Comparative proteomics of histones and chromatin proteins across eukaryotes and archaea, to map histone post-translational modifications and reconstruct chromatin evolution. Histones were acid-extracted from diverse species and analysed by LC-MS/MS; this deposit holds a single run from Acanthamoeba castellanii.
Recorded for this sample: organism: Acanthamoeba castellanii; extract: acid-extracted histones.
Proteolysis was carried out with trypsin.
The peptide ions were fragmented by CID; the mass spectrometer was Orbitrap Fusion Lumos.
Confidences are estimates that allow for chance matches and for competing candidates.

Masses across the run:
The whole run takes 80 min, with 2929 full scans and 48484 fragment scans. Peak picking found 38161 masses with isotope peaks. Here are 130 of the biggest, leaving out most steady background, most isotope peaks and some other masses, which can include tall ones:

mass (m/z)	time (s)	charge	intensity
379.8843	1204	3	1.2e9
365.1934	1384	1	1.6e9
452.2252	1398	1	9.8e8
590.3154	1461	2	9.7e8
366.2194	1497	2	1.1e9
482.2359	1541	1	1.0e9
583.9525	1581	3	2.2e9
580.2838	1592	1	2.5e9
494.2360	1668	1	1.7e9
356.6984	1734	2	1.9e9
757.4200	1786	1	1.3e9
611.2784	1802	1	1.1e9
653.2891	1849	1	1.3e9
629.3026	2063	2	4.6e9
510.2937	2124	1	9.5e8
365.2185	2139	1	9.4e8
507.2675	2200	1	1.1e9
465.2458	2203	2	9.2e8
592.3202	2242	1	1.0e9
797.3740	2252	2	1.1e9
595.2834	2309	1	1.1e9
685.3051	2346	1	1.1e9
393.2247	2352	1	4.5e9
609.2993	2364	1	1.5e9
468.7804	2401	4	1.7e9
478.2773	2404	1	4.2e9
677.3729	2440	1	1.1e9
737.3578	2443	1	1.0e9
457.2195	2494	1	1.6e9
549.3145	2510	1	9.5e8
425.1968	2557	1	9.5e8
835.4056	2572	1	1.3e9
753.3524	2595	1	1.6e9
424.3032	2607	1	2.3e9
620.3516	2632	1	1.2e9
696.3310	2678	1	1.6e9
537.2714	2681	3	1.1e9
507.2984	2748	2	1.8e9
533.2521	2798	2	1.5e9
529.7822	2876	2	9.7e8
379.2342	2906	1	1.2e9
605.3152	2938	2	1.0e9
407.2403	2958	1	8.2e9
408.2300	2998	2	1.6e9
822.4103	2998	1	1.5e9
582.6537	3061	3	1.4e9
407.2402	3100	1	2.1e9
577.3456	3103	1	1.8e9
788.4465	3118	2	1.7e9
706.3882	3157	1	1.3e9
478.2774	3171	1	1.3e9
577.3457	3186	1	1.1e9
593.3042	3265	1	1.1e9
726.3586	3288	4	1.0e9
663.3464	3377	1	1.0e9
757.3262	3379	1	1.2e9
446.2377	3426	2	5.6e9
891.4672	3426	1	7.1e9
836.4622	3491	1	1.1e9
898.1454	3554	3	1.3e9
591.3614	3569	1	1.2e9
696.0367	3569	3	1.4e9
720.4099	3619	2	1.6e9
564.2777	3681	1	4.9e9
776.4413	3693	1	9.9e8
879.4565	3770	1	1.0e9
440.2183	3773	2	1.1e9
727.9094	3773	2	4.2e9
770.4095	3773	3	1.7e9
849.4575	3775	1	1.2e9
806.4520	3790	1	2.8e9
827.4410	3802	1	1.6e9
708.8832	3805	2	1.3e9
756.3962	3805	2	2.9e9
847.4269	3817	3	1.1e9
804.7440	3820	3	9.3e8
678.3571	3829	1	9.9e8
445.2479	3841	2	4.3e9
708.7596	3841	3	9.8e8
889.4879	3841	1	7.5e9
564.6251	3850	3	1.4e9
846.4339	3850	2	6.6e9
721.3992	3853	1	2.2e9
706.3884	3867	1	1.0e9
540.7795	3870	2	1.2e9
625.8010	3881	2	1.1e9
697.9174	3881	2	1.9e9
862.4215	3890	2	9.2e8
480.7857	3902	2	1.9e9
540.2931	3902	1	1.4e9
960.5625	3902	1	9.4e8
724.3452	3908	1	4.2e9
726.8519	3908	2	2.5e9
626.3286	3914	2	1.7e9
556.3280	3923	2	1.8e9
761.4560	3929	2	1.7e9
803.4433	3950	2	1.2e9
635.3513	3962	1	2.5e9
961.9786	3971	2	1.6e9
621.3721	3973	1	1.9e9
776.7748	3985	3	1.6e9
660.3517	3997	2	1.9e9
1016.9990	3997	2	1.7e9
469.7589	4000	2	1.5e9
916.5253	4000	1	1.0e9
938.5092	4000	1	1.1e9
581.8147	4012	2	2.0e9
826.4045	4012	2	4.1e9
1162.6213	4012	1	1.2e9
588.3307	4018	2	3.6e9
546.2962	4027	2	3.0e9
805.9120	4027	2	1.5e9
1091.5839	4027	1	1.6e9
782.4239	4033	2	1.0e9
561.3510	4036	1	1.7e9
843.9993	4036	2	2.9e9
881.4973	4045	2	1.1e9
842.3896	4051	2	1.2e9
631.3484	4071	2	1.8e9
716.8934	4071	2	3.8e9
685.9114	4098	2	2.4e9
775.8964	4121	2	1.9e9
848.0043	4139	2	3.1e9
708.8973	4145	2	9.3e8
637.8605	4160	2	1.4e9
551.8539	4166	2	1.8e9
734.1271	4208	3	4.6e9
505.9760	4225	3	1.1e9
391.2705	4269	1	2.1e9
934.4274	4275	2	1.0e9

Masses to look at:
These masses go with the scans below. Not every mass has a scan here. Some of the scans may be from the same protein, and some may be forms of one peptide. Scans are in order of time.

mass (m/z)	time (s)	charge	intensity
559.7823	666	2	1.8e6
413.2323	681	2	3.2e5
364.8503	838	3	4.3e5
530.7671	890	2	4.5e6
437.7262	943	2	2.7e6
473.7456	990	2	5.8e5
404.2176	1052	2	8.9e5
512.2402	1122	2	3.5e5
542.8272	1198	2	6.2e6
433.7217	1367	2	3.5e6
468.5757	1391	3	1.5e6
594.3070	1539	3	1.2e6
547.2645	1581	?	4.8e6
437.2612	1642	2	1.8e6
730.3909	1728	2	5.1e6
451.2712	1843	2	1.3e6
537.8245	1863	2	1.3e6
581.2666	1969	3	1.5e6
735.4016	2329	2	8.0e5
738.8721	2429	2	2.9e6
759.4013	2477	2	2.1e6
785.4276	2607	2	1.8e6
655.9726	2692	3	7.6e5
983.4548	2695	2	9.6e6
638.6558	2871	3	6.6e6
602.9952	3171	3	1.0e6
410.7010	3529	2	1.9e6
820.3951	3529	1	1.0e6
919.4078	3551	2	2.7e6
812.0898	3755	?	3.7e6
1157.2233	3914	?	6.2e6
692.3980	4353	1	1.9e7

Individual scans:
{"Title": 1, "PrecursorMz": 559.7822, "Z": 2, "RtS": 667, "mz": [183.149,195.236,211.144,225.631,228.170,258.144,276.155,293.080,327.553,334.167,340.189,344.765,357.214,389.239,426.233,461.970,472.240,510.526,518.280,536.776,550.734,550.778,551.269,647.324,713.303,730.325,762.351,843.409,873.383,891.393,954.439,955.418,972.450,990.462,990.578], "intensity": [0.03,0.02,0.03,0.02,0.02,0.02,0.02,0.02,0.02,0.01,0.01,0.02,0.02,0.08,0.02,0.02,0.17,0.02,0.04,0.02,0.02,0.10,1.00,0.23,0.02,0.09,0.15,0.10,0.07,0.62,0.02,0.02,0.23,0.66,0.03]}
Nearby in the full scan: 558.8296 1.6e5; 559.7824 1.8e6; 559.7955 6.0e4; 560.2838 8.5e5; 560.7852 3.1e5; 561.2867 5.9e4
Ion assignments:
mz,ion
276.155,y2 +EK
389.239,y3 +L
518.280,y4 +E
647.324,y5 +E
762.351,y6 +D
891.393,y7 +E
990.462,y8 +V
228.170,b2 +KV
357.214,b3 +E
472.240,b4 +D
730.325,b6 +EE
843.409,b7 +L
972.450,b8 +E
258.144,y2-H2O
873.383,y7-H2O
211.144,b2-NH3
340.189,b3-NH3
713.303,b6-NH3
954.439,b8-H2O
955.418,b8-NH3
550.778,parent-H2O^2
551.269,parent-NH3^2
Putative peptide: KVEDEELEK (prob. 99%)

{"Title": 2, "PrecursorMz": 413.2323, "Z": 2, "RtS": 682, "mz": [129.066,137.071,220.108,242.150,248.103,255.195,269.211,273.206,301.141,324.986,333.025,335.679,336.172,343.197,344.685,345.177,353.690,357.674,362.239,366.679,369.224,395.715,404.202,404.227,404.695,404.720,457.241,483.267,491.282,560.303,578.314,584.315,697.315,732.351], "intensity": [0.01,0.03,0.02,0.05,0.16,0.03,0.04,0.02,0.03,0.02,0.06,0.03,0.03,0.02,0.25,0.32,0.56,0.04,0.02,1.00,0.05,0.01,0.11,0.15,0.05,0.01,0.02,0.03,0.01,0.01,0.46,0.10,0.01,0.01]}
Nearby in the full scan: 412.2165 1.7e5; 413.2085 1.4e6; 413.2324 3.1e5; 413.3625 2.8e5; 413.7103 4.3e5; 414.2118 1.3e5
Ion assignments: none made
Putative peptide: no confident match

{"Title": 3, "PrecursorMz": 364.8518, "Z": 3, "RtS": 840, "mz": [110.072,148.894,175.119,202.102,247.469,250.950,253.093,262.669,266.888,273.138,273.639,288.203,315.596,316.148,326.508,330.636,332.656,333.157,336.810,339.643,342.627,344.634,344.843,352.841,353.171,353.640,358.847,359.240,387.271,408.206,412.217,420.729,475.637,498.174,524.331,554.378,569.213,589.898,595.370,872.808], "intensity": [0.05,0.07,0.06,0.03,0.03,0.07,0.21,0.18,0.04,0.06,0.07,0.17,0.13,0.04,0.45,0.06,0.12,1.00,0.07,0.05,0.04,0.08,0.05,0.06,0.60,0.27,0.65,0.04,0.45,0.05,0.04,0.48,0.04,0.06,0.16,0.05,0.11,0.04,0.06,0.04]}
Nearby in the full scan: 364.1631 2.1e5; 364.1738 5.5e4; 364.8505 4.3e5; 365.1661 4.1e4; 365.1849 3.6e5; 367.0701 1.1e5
Ion assignments:
mz,ion
175.119,y1 +R
288.203,y2 +L
387.271,y3 +V
524.331,y4 +H
262.669,y4^2
595.370,y5 +A
420.729,y7^2 +NM
326.508,y8^3 +H
253.093,b2 +DH
498.174,b4 +NM
569.213,b5 +A
353.640,b6^2 +H
412.217,y7-NH3^2
344.634,b6-H2O^2
358.847,parent-H2O^3
110.072,immonium H
Putative peptide: DHNMAHVLR (prob. 99%)

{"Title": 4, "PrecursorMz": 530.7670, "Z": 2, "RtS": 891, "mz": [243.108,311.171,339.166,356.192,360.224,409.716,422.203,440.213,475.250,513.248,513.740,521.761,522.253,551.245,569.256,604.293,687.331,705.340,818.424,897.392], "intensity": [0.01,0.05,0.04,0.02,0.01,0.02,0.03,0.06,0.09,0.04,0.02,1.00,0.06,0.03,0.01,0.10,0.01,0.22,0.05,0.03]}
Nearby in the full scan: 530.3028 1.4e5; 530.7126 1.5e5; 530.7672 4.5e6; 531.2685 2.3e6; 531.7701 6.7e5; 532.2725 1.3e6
Ion assignments:
mz,ion
360.224,y3 +NVK
475.250,y4 +D
604.293,y5 +E
705.340,y6 +T
818.424,y7 +I
409.716,y7^2
243.108,b2 +QN
356.192,b3 +I
687.331,y6-H2O
339.166,b3-NH3
440.213,b4-NH3
569.256,b5-NH3
897.392,b8-NH3
521.761,parent-H2O^2
522.253,parent-NH3^2
Putative peptide: QNITEDNVK (prob. 99%)

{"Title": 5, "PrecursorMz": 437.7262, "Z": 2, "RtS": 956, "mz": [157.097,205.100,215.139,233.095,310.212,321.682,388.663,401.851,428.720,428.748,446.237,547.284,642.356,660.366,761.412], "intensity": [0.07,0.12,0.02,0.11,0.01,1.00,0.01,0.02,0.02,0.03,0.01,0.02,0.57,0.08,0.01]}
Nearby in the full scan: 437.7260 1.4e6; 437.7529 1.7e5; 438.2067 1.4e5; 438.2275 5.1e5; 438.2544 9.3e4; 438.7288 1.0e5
Ion assignments:
mz,ion
642.356,y5
321.682,y5^2
233.095,b2 +TM
205.100,a2
428.720,parent-H2O^2
Putative peptide: TMPK(+56.03)ADR (prob. 30%)

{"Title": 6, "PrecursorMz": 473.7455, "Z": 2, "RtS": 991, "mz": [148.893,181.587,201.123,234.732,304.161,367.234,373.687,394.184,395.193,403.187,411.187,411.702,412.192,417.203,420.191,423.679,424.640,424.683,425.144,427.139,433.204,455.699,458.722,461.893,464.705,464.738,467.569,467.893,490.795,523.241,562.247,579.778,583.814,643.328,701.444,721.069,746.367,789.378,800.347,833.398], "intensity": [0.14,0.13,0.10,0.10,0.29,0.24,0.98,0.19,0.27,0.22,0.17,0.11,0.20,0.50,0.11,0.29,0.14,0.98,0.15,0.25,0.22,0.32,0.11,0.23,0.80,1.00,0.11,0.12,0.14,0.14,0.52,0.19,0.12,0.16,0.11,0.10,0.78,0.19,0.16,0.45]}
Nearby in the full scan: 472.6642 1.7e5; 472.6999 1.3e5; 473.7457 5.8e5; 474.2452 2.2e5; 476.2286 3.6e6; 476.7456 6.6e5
Ion assignments:
mz,ion
304.161,y2 +ER
433.204,y3 +E
562.247,y4 +E
746.367,y5 +K(+56.03)
373.687,y5^2
833.398,y6 +S
417.203,y6^2
201.123,b2 +LS
643.328,b5 +K(+56.03)EE
367.234,b3-H2O
464.738,parent-H2O^2
Putative peptide: LSK(+56.03)EEER (prob. 90%)

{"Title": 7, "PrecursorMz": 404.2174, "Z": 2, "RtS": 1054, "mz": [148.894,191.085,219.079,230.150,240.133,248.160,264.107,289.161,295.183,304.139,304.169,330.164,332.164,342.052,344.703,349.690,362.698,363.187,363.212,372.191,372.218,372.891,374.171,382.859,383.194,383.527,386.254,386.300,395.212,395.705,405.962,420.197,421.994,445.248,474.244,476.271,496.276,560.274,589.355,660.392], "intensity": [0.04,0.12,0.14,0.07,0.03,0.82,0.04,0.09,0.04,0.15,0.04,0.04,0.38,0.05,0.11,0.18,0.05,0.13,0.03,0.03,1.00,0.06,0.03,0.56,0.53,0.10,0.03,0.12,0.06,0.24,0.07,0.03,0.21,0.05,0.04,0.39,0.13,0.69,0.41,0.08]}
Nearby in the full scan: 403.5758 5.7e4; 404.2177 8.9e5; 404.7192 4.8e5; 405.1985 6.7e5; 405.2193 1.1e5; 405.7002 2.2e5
Ion assignments:
mz,ion
248.160,y2 +TK
363.187,y3 +D
476.271,y4 +I
589.355,y5 +I
295.183,y5^2
660.392,y6 +A
219.079,b2 +M(+15.99)A
332.164,b3 +I
445.248,b4 +I
560.274,b5 +D
230.150,y2-H2O
496.276,b5-CH4SO
191.085,a2
304.169,a3
372.218,parent-CH4SO^2
395.212,parent-H2O^2
395.705,parent-NH3^2
330.164,internal IDT
Putative peptide: M(+15.99)AIIDTK (prob. 99%)

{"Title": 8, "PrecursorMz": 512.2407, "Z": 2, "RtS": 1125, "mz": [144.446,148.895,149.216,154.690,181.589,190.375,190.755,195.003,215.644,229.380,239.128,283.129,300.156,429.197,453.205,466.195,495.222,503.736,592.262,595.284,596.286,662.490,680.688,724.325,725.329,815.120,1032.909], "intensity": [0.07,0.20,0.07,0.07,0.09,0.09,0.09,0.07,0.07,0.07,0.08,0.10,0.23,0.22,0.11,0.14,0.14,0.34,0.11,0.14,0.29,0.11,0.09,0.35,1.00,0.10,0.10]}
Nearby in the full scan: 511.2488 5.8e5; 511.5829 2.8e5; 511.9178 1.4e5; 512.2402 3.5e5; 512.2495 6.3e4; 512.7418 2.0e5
Ion assignments:
mz,ion
595.284,y4
724.325,y5 +E
300.156,b2 +DK(+56.03)
429.197,b3 +E
592.262,b4 +Y
283.129,b2-NH3
Putative peptide: DK(+56.03)EYQER (prob. 85%)

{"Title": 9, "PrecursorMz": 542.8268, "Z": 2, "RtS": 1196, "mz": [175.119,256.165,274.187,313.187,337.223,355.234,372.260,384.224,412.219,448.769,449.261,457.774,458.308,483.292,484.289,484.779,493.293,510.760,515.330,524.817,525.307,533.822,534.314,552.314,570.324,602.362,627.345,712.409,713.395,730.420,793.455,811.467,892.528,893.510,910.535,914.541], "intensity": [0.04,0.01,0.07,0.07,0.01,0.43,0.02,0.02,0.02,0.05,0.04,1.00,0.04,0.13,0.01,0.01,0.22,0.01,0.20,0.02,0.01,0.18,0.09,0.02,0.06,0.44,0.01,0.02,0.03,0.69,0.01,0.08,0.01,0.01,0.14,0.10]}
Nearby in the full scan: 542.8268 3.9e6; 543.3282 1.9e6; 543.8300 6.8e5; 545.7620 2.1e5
Ion assignments:
mz,ion
175.119,y1 +R
274.187,y2 +V
458.308,y3 +K(+56.03)
515.330,y4 +G
602.362,y5 +S
730.420,y6 +Q
914.541,y7 +K(+56.03)
457.774,y7^2
493.293,y8^2 +A
355.234,b3 +VAK(+56.03)
483.292,b4 +Q
570.324,b5 +S
627.345,b6 +G
811.467,b7 +K(+56.03)
910.535,b8 +V
712.409,y6-H2O
713.395,y6-NH3
448.769,y7-H2O^2
449.261,y7-NH3^2
484.289,y8-H2O^2
484.779,y8-NH3^2
337.223,b3-H2O
552.314,b5-H2O
793.455,b7-H2O
892.528,b8-H2O
893.510,b8-NH3
533.822,parent-H2O^2
534.314,parent-NH3^2
256.165,internal AK(+56.03)
313.187,internal K(+56.03)Q
384.224,internal AK(+56.03)Q
Putative peptide: VAK(+56.03)QSGK(+56.03)VR (prob. 90%)

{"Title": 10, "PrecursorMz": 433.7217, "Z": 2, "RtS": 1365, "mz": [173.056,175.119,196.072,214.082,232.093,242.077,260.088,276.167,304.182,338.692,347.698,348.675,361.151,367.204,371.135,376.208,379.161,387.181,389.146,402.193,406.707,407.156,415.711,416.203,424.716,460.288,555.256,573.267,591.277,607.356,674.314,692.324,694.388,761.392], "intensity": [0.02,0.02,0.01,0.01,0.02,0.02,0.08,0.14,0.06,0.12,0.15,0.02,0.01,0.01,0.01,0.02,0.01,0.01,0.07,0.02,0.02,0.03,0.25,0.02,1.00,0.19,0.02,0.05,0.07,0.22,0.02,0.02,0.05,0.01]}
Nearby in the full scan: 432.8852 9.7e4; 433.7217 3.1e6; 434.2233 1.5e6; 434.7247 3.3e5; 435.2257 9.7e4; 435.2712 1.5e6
Ion assignments:
mz,ion
175.119,y1 +R
276.167,y2 +T
460.288,y3 +K(+56.03)
607.356,y4 +F
304.182,y4^2
694.388,y5 +S
347.698,y5^2
376.208,y6^2 +G
173.056,b2 +DG
260.088,b3 +S
407.156,b4 +F
591.277,b5 +K(+56.03)
692.324,b6 +T
338.692,y5-H2O^2
367.204,y6-H2O^2
242.077,b3-H2O
389.146,b4-H2O
573.267,b5-H2O
674.314,b6-H2O
232.093,a3
379.161,a4
424.716,parent-H2O^2
Putative peptide: DGSFK(+56.03)TR (prob. 90%)

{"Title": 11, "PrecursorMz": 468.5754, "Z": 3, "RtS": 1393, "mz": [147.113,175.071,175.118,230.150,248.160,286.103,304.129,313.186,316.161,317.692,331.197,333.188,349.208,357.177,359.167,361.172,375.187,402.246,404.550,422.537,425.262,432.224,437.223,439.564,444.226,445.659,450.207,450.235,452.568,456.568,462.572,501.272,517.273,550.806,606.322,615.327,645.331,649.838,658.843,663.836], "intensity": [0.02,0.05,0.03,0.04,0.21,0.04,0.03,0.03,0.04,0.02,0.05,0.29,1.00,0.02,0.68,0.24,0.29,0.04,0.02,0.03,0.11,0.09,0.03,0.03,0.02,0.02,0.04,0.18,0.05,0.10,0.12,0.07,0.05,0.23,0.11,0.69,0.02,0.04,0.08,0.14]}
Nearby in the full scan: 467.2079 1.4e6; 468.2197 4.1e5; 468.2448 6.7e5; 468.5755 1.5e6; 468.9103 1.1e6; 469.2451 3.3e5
Ion assignments:
mz,ion
175.118,y1 +R
402.246,y3 +LN
517.273,y4 +D
645.331,y5 +Q
437.223,y7^2 +LD
501.272,y8^2 +K
550.806,y9^2 +V
615.327,y10^2 +E
658.843,y11^2 +S
439.564,y11^3
175.071,b2 +SS
444.226,b8^2
606.322,y10-H2O^2
649.838,y11-H2O^2
286.103,b3-H2O
462.572,parent-H2O^3
357.177,internal LDQ
Putative peptide: SSEVKLDQDLNR (prob. 99%)

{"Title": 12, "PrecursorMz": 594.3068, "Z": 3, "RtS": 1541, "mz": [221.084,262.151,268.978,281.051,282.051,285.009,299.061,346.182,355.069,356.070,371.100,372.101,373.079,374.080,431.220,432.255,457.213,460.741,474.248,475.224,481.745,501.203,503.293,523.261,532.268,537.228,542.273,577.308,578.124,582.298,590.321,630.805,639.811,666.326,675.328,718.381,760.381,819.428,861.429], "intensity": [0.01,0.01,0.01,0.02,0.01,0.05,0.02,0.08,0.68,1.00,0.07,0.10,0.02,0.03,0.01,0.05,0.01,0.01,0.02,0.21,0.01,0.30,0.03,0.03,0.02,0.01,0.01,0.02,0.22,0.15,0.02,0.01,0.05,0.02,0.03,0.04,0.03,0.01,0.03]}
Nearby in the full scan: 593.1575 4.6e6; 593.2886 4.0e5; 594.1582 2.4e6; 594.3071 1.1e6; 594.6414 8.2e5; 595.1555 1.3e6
Ion assignments:
mz,ion
262.151,y2 +SR
432.255,y4 +GI
503.293,y5 +A
590.321,y6 +S
718.381,y7 +Q
819.428,y8 +T
460.741,y9^2 +T
542.273,y10^2 +Y
861.429,b7
431.220,b7^2
481.745,b8^2 +T
532.268,b9^2 +T
639.811,b11^2 +QS
675.328,b12^2 +A
760.381,b14^2 +GI
523.261,b9-H2O^2
630.805,b11-H2O^2
666.326,b12-H2O^2
Putative peptide: TEKEPLYTTQSAGISR (prob. 90%)

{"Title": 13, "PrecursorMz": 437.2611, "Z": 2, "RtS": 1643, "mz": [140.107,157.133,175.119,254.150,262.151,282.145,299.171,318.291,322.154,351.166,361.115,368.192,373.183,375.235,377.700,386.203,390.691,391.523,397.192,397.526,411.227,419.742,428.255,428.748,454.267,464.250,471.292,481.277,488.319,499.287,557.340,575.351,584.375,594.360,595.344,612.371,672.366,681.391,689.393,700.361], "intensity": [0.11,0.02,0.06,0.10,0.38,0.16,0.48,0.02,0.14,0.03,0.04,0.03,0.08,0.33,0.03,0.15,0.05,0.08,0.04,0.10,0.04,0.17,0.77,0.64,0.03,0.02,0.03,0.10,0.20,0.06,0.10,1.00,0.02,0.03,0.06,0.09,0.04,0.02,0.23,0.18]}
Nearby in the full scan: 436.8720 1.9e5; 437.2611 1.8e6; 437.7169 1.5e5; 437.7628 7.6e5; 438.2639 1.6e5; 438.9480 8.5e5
Ion assignments:
mz,ion
175.119,y1 +R
262.151,y2 +S
375.235,y3 +L
488.319,y4 +L
575.351,y5 +S
689.393,y6 +N
299.171,b2 +K(+56.03)N
386.203,b3 +S
499.287,b4 +L
612.371,b5 +L
471.292,y4-NH3
557.340,y5-H2O
672.366,y6-NH3
282.145,b2-NH3
368.192,b3-H2O
481.277,b4-H2O
594.360,b5-H2O
595.344,b5-NH3
681.391,b6-H2O
157.133,a1
584.375,a5
428.255,parent-H2O^2
428.748,parent-NH3^2
Putative peptide: K(+56.03)NSLLSR (prob. 90%)

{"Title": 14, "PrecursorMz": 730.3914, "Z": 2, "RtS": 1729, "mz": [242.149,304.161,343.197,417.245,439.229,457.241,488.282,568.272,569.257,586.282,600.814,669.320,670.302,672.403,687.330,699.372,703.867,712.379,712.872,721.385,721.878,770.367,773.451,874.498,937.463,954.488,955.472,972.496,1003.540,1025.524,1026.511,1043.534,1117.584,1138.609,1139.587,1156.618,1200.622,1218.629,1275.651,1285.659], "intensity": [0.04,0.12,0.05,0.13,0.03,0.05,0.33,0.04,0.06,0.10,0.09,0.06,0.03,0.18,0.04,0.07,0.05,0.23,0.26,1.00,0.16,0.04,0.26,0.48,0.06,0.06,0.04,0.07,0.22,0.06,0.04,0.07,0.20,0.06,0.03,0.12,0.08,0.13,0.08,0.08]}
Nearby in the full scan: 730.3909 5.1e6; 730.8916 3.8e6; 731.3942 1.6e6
Ion assignments:
mz,ion
304.161,y2 +ER
417.245,y3 +I
488.282,y4 +A
672.403,y5 +K(+56.03)
773.451,y6 +T
874.498,y7 +T
1003.540,y8 +E
1117.584,y9 +N
1218.629,y10 +T
1275.651,y11 +G
242.149,b2 +(+56.03)-KG
343.197,b3 +T
457.241,b4 +N
586.282,b5 +E
687.330,b6 +T
972.496,b8 +TK(+56.03)
1043.534,b9 +A
1156.618,b10 +I
1285.659,b11 +E
1200.622,y10-H2O
600.814,y10-H2O^2
439.229,b4-H2O
568.272,b5-H2O
569.257,b5-NH3
669.320,b6-H2O
670.302,b6-NH3
770.367,b7-H2O
954.488,b8-H2O
955.472,b8-NH3
1025.524,b9-H2O
1026.511,b9-NH3
1138.609,b10-H2O
1139.587,b10-NH3
721.385,parent-H2O^2
721.878,parent-NH3^2
Putative peptide: (+56.03)-KGTNETTK(+56.03)AIER (prob. 90%)

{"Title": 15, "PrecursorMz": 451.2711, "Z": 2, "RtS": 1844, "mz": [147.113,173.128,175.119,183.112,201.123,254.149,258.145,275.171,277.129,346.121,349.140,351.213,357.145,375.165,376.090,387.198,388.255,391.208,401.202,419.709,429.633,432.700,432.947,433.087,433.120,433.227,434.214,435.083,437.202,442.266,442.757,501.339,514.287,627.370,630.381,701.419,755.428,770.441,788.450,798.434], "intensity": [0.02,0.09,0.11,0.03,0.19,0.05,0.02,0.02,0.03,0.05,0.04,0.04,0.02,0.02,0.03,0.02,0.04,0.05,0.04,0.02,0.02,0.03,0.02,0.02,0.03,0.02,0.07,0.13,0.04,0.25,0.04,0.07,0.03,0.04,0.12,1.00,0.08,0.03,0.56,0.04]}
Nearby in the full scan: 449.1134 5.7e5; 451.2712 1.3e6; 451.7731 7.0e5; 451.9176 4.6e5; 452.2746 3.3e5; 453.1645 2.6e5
Ion assignments:
mz,ion
147.113,y1 +K
275.171,y2 +Q
388.255,y3 +L
501.339,y4 +L
630.381,y5 +E
701.419,y6 +A
351.213,y6^2
788.450,y7 +S
201.123,b2 +IS
401.202,b4 +AE
514.287,b5 +L
627.370,b6 +L
755.428,b7 +Q
258.145,y2-NH3
770.441,y7-H2O
183.112,b2-H2O
254.149,b3-H2O
173.128,a2
442.266,parent-H2O^2
442.757,parent-NH3^2
Putative peptide: ISAELLQK (prob. 99%)

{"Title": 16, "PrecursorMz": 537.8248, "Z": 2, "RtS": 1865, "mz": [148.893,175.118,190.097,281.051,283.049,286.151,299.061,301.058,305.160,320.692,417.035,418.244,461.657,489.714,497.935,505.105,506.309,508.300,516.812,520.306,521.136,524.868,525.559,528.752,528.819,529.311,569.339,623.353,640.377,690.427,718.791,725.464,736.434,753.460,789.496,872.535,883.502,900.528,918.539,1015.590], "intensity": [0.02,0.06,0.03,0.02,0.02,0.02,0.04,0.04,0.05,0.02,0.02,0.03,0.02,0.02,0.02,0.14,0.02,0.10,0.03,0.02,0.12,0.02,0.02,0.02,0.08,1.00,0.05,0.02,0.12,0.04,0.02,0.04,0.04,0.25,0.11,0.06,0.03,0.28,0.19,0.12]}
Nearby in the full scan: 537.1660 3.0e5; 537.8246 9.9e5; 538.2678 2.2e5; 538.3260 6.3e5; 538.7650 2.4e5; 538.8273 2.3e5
Ion assignments:
mz,ion
175.118,y1 +R
506.309,y4 +ALF
690.427,y5 +K(+56.03)
789.496,y6 +V
918.539,y7 +E
286.151,b2 +RE
569.339,b4 +VK(+56.03)
640.377,b5 +A
320.692,b5^2
753.460,b6 +L
900.528,b7 +F
305.160,y2-NH3
418.244,y3-NH3
623.353,b5-NH3
736.434,b6-NH3
883.502,b7-NH3
725.464,a6
872.535,a7
528.819,parent-H2O^2
529.311,parent-NH3^2
Putative peptide: REVK(+56.03)ALFR (prob. 90%)

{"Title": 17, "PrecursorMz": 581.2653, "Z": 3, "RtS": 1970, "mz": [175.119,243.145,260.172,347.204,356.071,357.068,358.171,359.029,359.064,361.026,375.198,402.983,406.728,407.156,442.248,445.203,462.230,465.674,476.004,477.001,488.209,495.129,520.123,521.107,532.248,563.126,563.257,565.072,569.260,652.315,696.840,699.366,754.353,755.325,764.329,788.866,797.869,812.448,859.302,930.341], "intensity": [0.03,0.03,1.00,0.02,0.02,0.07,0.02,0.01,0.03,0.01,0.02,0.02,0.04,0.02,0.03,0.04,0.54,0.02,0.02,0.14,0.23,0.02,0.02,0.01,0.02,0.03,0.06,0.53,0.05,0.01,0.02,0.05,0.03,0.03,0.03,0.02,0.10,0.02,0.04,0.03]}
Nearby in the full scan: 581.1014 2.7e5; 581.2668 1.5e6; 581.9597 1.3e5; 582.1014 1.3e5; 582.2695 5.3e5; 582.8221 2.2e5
Ion assignments:
mz,ion
859.302,y7
930.341,y8 +A
465.674,y8^2
764.329,y15^2
699.366,b8
812.448,b9 +I
696.840,b14^2
754.353,b15^2 +D
797.869,b16^2 +S
755.325,y15-H2O^2
788.866,b16-H2O^2
Putative peptide: ITAAGGEVIADEQHDSE (prob. 90%)

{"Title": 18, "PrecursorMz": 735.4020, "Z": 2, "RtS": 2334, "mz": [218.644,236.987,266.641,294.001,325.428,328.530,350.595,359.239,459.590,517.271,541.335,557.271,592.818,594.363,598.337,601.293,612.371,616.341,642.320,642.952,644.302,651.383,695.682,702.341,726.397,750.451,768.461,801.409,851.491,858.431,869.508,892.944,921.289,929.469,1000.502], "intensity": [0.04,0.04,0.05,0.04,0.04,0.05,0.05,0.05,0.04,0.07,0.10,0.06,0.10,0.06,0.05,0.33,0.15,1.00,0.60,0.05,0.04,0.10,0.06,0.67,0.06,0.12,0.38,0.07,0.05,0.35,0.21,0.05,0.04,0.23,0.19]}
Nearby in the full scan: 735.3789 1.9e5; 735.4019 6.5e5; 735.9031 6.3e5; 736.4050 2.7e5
Ion assignments:
mz,ion
601.293,y5
702.341,y6 +T
801.409,y7 +V
858.431,y8 +G
929.469,y9 +A
1000.502,y10 +A
592.818,y11^2 +K(+56.03)
541.335,b5
612.371,b6 +A
768.461,b8 +GV
869.508,b9 +T
594.363,b6-H2O
651.383,b7-H2O
750.451,b8-H2O
851.491,b9-H2O
726.397,parent-H2O^2
Putative peptide: SVVK(+56.03)AAGVTPDDVR (prob. 90%)

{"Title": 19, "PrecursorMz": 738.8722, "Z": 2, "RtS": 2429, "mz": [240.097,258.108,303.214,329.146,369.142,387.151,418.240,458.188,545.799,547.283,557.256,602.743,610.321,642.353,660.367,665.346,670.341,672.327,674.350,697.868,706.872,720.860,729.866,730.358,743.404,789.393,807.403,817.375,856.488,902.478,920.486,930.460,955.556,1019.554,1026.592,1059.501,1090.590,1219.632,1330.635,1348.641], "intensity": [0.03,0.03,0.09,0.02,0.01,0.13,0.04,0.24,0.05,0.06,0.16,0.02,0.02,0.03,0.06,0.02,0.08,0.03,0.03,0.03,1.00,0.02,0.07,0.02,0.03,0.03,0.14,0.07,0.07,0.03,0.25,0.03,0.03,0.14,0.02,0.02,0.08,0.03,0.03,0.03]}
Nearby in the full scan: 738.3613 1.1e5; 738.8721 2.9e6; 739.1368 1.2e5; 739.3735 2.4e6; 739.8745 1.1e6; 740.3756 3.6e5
Ion assignments:
mz,ion
303.214,y2 +RK
418.240,y3 +D
547.283,y4 +E
660.367,y5 +I
807.403,y6 +M(+15.99)
920.486,y7 +I
1019.554,y8 +V
1090.590,y9 +A
545.799,y9^2
1219.632,y10 +E
610.321,y10^2
674.350,y11^2 +Q
258.108,b2 +(+42.01)-SQ
387.151,b3 +E
458.188,b4 +A
557.256,b5 +V
670.341,b6 +I
817.375,b7 +M(+15.99)
930.460,b8 +I
1059.501,b9 +E
1330.635,b11 +DR
642.353,y5-H2O
743.404,y6-CH4SO
789.393,y6-H2O
856.488,y7-CH4SO
902.478,y7-H2O
955.556,y8-CH4SO
1026.592,y9-CH4SO
665.346,y11-H2O^2
240.097,b2-H2O
369.142,b3-H2O
706.872,parent-CH4SO^2
729.866,parent-H2O^2
730.358,parent-NH3^2
329.146,internal QEA
Putative peptide: (+42.01)-SQEAVIM(+15.99)IEDRK (prob. 99%)

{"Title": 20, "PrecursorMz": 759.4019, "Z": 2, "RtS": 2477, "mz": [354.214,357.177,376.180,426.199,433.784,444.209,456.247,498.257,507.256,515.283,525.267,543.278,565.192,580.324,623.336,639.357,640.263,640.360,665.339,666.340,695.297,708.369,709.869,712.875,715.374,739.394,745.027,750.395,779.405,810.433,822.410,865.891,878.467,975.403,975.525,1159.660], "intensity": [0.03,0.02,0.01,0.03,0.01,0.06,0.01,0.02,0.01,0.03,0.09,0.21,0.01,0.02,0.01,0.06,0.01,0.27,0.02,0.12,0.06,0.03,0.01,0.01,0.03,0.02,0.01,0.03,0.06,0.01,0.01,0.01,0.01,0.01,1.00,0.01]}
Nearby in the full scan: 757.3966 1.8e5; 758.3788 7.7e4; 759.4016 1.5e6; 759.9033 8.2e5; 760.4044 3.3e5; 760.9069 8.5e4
Ion assignments:
mz,ion
708.369,y7
779.405,y8 +A
878.467,y9 +V
975.525,y10 +P
1159.660,y11 +K(+56.03)
580.324,y11^2
666.340,y13^2 +DG
709.869,y14^2 +S
543.278,b5
739.394,b7 +PV
810.433,b8 +A
498.257,b10^2 +NA
525.267,b5-H2O
515.283,a5
750.395,parent-H2O^2
357.177,internal DGK(+56.03)
444.209,internal SDGK(+56.03)
Putative peptide: VSDGK(+56.03)PVANAFASAK (prob. 90%)

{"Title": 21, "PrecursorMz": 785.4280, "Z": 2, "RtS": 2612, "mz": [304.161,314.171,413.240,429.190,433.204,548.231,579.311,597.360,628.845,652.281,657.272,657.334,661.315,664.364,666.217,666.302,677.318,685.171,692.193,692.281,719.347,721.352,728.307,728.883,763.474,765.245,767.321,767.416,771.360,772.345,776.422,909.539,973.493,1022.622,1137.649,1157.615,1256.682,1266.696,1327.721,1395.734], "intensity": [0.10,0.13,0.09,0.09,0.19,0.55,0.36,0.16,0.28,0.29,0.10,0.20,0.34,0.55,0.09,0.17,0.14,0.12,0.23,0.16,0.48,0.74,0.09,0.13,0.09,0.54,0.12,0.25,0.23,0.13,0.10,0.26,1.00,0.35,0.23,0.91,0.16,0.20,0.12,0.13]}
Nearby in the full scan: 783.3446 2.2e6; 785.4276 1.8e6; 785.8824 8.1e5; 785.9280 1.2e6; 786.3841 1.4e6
Ion assignments:
mz,ion
304.161,y2 +ER
433.204,y3 +E
548.231,y4 +D
661.315,y5 +I
973.493,y7 +K(+56.03)Q
1157.615,y8 +K(+56.03)
579.311,y8^2
1256.682,y9 +V
628.845,y9^2
1327.721,y10 +A
664.364,y10^2
728.883,y11^2 +E
314.171,b3 +LEA
413.240,b4 +V
597.360,b5 +K(+56.03)
909.539,b7 +K(+56.03)Q
1022.622,b8 +I
1137.649,b9 +D
1266.696,b10 +E
1395.734,b11 +E
771.360,y6-H2O
772.345,y6-NH3
763.474,b6-H2O
776.422,parent-H2O^2
Putative peptide: LEAVK(+56.03)K(+56.03)QIDEER (prob. 90%)

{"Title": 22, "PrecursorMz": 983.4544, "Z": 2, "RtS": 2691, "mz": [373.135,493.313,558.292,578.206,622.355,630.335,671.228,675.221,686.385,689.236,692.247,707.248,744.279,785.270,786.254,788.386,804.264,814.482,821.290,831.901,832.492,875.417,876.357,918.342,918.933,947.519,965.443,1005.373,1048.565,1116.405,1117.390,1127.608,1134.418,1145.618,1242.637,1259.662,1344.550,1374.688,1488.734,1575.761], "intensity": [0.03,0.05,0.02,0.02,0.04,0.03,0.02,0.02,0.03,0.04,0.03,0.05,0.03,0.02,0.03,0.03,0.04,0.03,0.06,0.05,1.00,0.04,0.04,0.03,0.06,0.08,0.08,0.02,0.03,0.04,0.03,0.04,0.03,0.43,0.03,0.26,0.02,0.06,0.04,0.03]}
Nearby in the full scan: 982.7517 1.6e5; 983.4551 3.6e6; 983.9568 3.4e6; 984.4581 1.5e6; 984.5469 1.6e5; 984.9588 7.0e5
Ion assignments:
mz,ion
493.313,y4
622.355,y5 +E
832.492,y7 +PI
947.519,y8 +D
1048.565,y9 +T
1145.618,y10 +P
1259.662,y11 +N
630.335,y11^2
1374.688,y12 +D
1488.734,y13 +N
1575.761,y14 +S
788.386,y14^2
831.901,y15^2 +S
875.417,y16^2 +S
918.933,y17^2 +S
707.248,b7
821.290,b8 +N
918.342,b9 +P
1134.418,b11 +TD
1344.550,b13 +PI
814.482,y7-H2O
1127.608,y10-H2O
1242.637,y11-NH3
373.135,b4-H2O
689.236,b7-H2O
804.264,b8-NH3
1116.405,b11-H2O
1117.390,b11-NH3
558.292,internal PIEAF
686.385,internal PIEAFK
Putative peptide: (+42.01)-SSSSSNDNPTDPIEAFKK (prob. 99%)

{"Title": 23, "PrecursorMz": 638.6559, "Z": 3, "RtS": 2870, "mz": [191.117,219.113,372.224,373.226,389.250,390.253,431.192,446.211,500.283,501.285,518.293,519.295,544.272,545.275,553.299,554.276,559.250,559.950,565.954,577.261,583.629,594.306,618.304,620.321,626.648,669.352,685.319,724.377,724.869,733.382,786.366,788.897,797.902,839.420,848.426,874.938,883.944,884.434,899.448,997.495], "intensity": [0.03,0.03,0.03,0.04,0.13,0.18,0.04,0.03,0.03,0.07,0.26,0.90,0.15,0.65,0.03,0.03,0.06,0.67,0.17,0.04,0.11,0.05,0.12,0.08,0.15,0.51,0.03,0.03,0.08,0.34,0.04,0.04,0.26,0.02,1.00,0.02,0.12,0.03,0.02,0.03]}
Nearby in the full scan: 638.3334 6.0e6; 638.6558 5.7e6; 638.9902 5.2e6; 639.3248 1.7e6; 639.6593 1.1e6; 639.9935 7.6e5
Ion assignments:
mz,ion
685.319,y6
786.366,y7 +T
899.448,y8 +L
669.352,y12^2
733.382,y13^2 +Q
797.902,y14^2 +E
848.426,y15^2 +T
565.954,y15^3
883.944,y16^2 +A
219.113,b2 +FA
577.261,b5 +TEQ
724.377,y13-H2O^2
724.869,y13-NH3^2
788.897,y14-H2O^2
839.420,y15-H2O^2
874.938,y16-H2O^2
431.192,b4-H2O
559.250,b5-H2O
997.495,b9-H2O
191.117,a2
Putative peptide: FATEQPDLILTNGMAHR (prob. 99%)

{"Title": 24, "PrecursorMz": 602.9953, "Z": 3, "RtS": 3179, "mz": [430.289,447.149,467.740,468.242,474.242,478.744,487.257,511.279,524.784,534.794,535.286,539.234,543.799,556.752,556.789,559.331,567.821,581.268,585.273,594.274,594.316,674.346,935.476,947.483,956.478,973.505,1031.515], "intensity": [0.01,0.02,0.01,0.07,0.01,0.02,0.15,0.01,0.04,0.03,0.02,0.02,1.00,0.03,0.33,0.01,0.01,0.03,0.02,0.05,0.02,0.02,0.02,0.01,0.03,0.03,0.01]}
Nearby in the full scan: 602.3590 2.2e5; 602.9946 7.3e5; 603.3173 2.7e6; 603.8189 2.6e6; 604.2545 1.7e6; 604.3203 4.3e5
Ion assignments:
mz,ion
674.346,y5
Putative peptide: NEIHGLTK(+56.03)ALEQIER (prob. 35%)

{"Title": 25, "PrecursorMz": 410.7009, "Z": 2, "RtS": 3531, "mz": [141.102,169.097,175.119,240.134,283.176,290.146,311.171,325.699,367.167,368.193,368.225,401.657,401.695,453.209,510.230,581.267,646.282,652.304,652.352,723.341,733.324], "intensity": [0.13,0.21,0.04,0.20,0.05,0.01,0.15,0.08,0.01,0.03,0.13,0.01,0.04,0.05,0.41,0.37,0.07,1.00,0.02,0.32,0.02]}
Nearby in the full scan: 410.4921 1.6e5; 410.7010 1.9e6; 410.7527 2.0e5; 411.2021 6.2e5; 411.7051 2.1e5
Ion assignments:
mz,ion
175.119,y1 +R
290.146,y2 +D
453.209,y3 +Y
510.230,y4 +G
581.267,y5 +A
652.304,y6 +A
723.341,y7 +A
169.097,b2 +PA
240.134,b3 +A
311.171,b4 +A
368.193,b5 +G
646.282,b7 +YD
141.102,a2
283.176,a4
401.695,parent-H2O^2
Putative peptide: PAAAGYDR (prob. 99%)

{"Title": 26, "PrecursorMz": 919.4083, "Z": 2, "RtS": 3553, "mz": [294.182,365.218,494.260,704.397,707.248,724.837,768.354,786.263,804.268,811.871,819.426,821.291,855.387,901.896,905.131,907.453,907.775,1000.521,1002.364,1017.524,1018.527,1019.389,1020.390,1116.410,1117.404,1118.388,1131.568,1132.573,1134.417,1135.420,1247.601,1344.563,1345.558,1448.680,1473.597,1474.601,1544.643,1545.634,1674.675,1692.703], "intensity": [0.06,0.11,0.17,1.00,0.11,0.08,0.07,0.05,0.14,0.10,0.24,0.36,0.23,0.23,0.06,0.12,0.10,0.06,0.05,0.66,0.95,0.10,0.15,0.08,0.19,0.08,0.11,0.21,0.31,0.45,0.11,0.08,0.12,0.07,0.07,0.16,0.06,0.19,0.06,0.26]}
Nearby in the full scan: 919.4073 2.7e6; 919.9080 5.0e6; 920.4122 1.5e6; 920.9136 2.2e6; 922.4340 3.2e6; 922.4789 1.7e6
Relative to scan 22, this peptide measures about 128.09 Da lighter. The peaks in common include scan 22's b7, b8, b11 and b13. Shifted by that mass: scan 22's y4 to 365.218 (y3 here), y5 to 494.260 (y4 here), y7 to 704.397 (y6 here), y8 to 819.426 (y7 here), y10 to 1017.524 (y9 here).
Ion assignments:
mz,ion
294.182,y2 +FK
365.218,y3 +A
494.260,y4 +E
704.397,y6 +PI
819.426,y7 +D
1017.524,y9 +PT
1131.568,y10 +N
707.248,b7
821.291,b8 +N
1019.389,b10 +PT
1134.417,b11 +D
1344.563,b13 +PI
1473.597,b14 +E
1544.643,b15 +A
804.268,b8-NH3
1002.364,b10-NH3
1116.410,b11-H2O
1674.675,b16-NH3
1345.558,b13 iso1
Putative peptide: (+42.01)-SSSSSNDNPTDPIEAFK (prob. 90%)

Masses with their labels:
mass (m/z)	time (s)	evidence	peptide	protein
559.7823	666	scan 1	KVEDEELEK	psmA1
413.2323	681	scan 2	unlabelled	-
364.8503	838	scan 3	DHNMAHVLR	nirK
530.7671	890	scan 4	QNITEDNVK	rpl12p
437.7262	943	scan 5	TMPK(+56.03)ADR (only a guess)	rps24e, if the peptide is right
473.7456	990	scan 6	LSK(+56.03)EEER	Uncharacterized protein (A0A060HI81)
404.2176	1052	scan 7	M(+15.99)AIIDTK	psmA1
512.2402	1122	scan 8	DK(+56.03)EYQER	Uncharacterized protein (A0A060HI81)
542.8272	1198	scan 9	VAK(+56.03)QSGK(+56.03)VR	rpl7ae
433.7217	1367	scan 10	DGSFK(+56.03)TR	nirK
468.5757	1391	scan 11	SSEVKLDQDLNR	rpl31e
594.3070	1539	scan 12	TEKEPLYTTQSAGISR	Putative transcriptional regulator, AsnC family (A0A060HP53)
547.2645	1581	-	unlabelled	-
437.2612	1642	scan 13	K(+56.03)NSLLSR	rps24e
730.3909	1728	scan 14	(+56.03)-KGTNETTK(+56.03)AIER	rpl7ae
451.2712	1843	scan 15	ISAELLQK	rps17e
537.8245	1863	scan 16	REVK(+56.03)ALFR	rps24e
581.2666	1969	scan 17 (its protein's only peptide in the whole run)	ITAAGGEVIADEQHDSE	rpl15p (rests on one peptide)
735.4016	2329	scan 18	SVVK(+56.03)AAGVTPDDVR	rpl12p
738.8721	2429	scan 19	(+42.01)-SQEAVIM(+15.99)IEDRK	rps24e
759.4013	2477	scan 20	VSDGK(+56.03)PVANAFASAK	Uncharacterized protein (A0A060HK50)
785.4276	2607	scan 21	LEAVK(+56.03)K(+56.03)QIDEER	Uncharacterized protein (A0A060HI81)
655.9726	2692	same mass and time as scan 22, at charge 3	(+42.01)-SSSSSNDNPTDPIEAFKK	SpoVT-AbrB domain-containing protein (A0A060HGI1)
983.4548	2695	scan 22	(+42.01)-SSSSSNDNPTDPIEAFKK	SpoVT-AbrB domain-containing protein (A0A060HGI1)
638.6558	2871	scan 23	FATEQPDLILTNGMAHR	nirK
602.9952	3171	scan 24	NEIHGLTK(+56.03)ALEQIER (only a guess)	Uncharacterized protein (A0A060HI81), if the peptide is right
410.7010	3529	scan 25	PAAAGYDR	psmA1
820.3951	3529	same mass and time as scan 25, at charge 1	PAAAGYDR	psmA1
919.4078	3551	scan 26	(+42.01)-SSSSSNDNPTDPIEAFK	SpoVT-AbrB domain-containing protein (A0A060HGI1)
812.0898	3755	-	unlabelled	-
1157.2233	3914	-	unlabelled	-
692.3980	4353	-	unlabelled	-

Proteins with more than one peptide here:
- Scans 1, 7 and 25: 3 peptides of Proteasome subunit alpha (psmA1, A0A060HMB0, Nitrososphaera viennensis). These scans cover residues 3-10, 211-217 and 223-231 of its 245 residues.
- Scans 3, 10 and 23: 3 peptides of Copper-containing nitrite reductase (nirK, A0A060HKX3, Nitrososphaera viennensis). These scans cover residues 204-220, 274-280 and 315-323 of its 380 residues.
- Scans 4 and 18: 2 peptides of Large ribosomal subunit protein P1 (rpl12p, A0A060HQZ0, Nitrososphaera viennensis). These scans cover residues 24-46 of its 111 residues.
- Scans 6, 8 and 21: 3 peptides of Uncharacterized protein (NVIE_007860, A0A060HI81, Nitrososphaera viennensis). These scans cover residues 45-56, 132-138 and 275-281 of its 314 residues. Scan 24 may belong here too.
- Scans 9 and 14: 2 peptides of Large ribosomal subunit protein eL8 (rpl7ae, A0A060HL12, Nitrososphaera viennensis). These scans cover residues 25-45 of its 126 residues.
- Scans 13, 16 and 19: 3 peptides of 30S ribosomal protein S24e (rps24e, A0A060HRP0, Nitrososphaera viennensis). These scans cover residues 2-27 of its 126 residues. Scan 5 may belong here too.
- Scans 22 and 26: 2 peptides of SpoVT-AbrB domain-containing protein (NVIE_002490, A0A060HGI1, Nitrososphaera viennensis). These scans cover residues 2-19 of its 104 residues.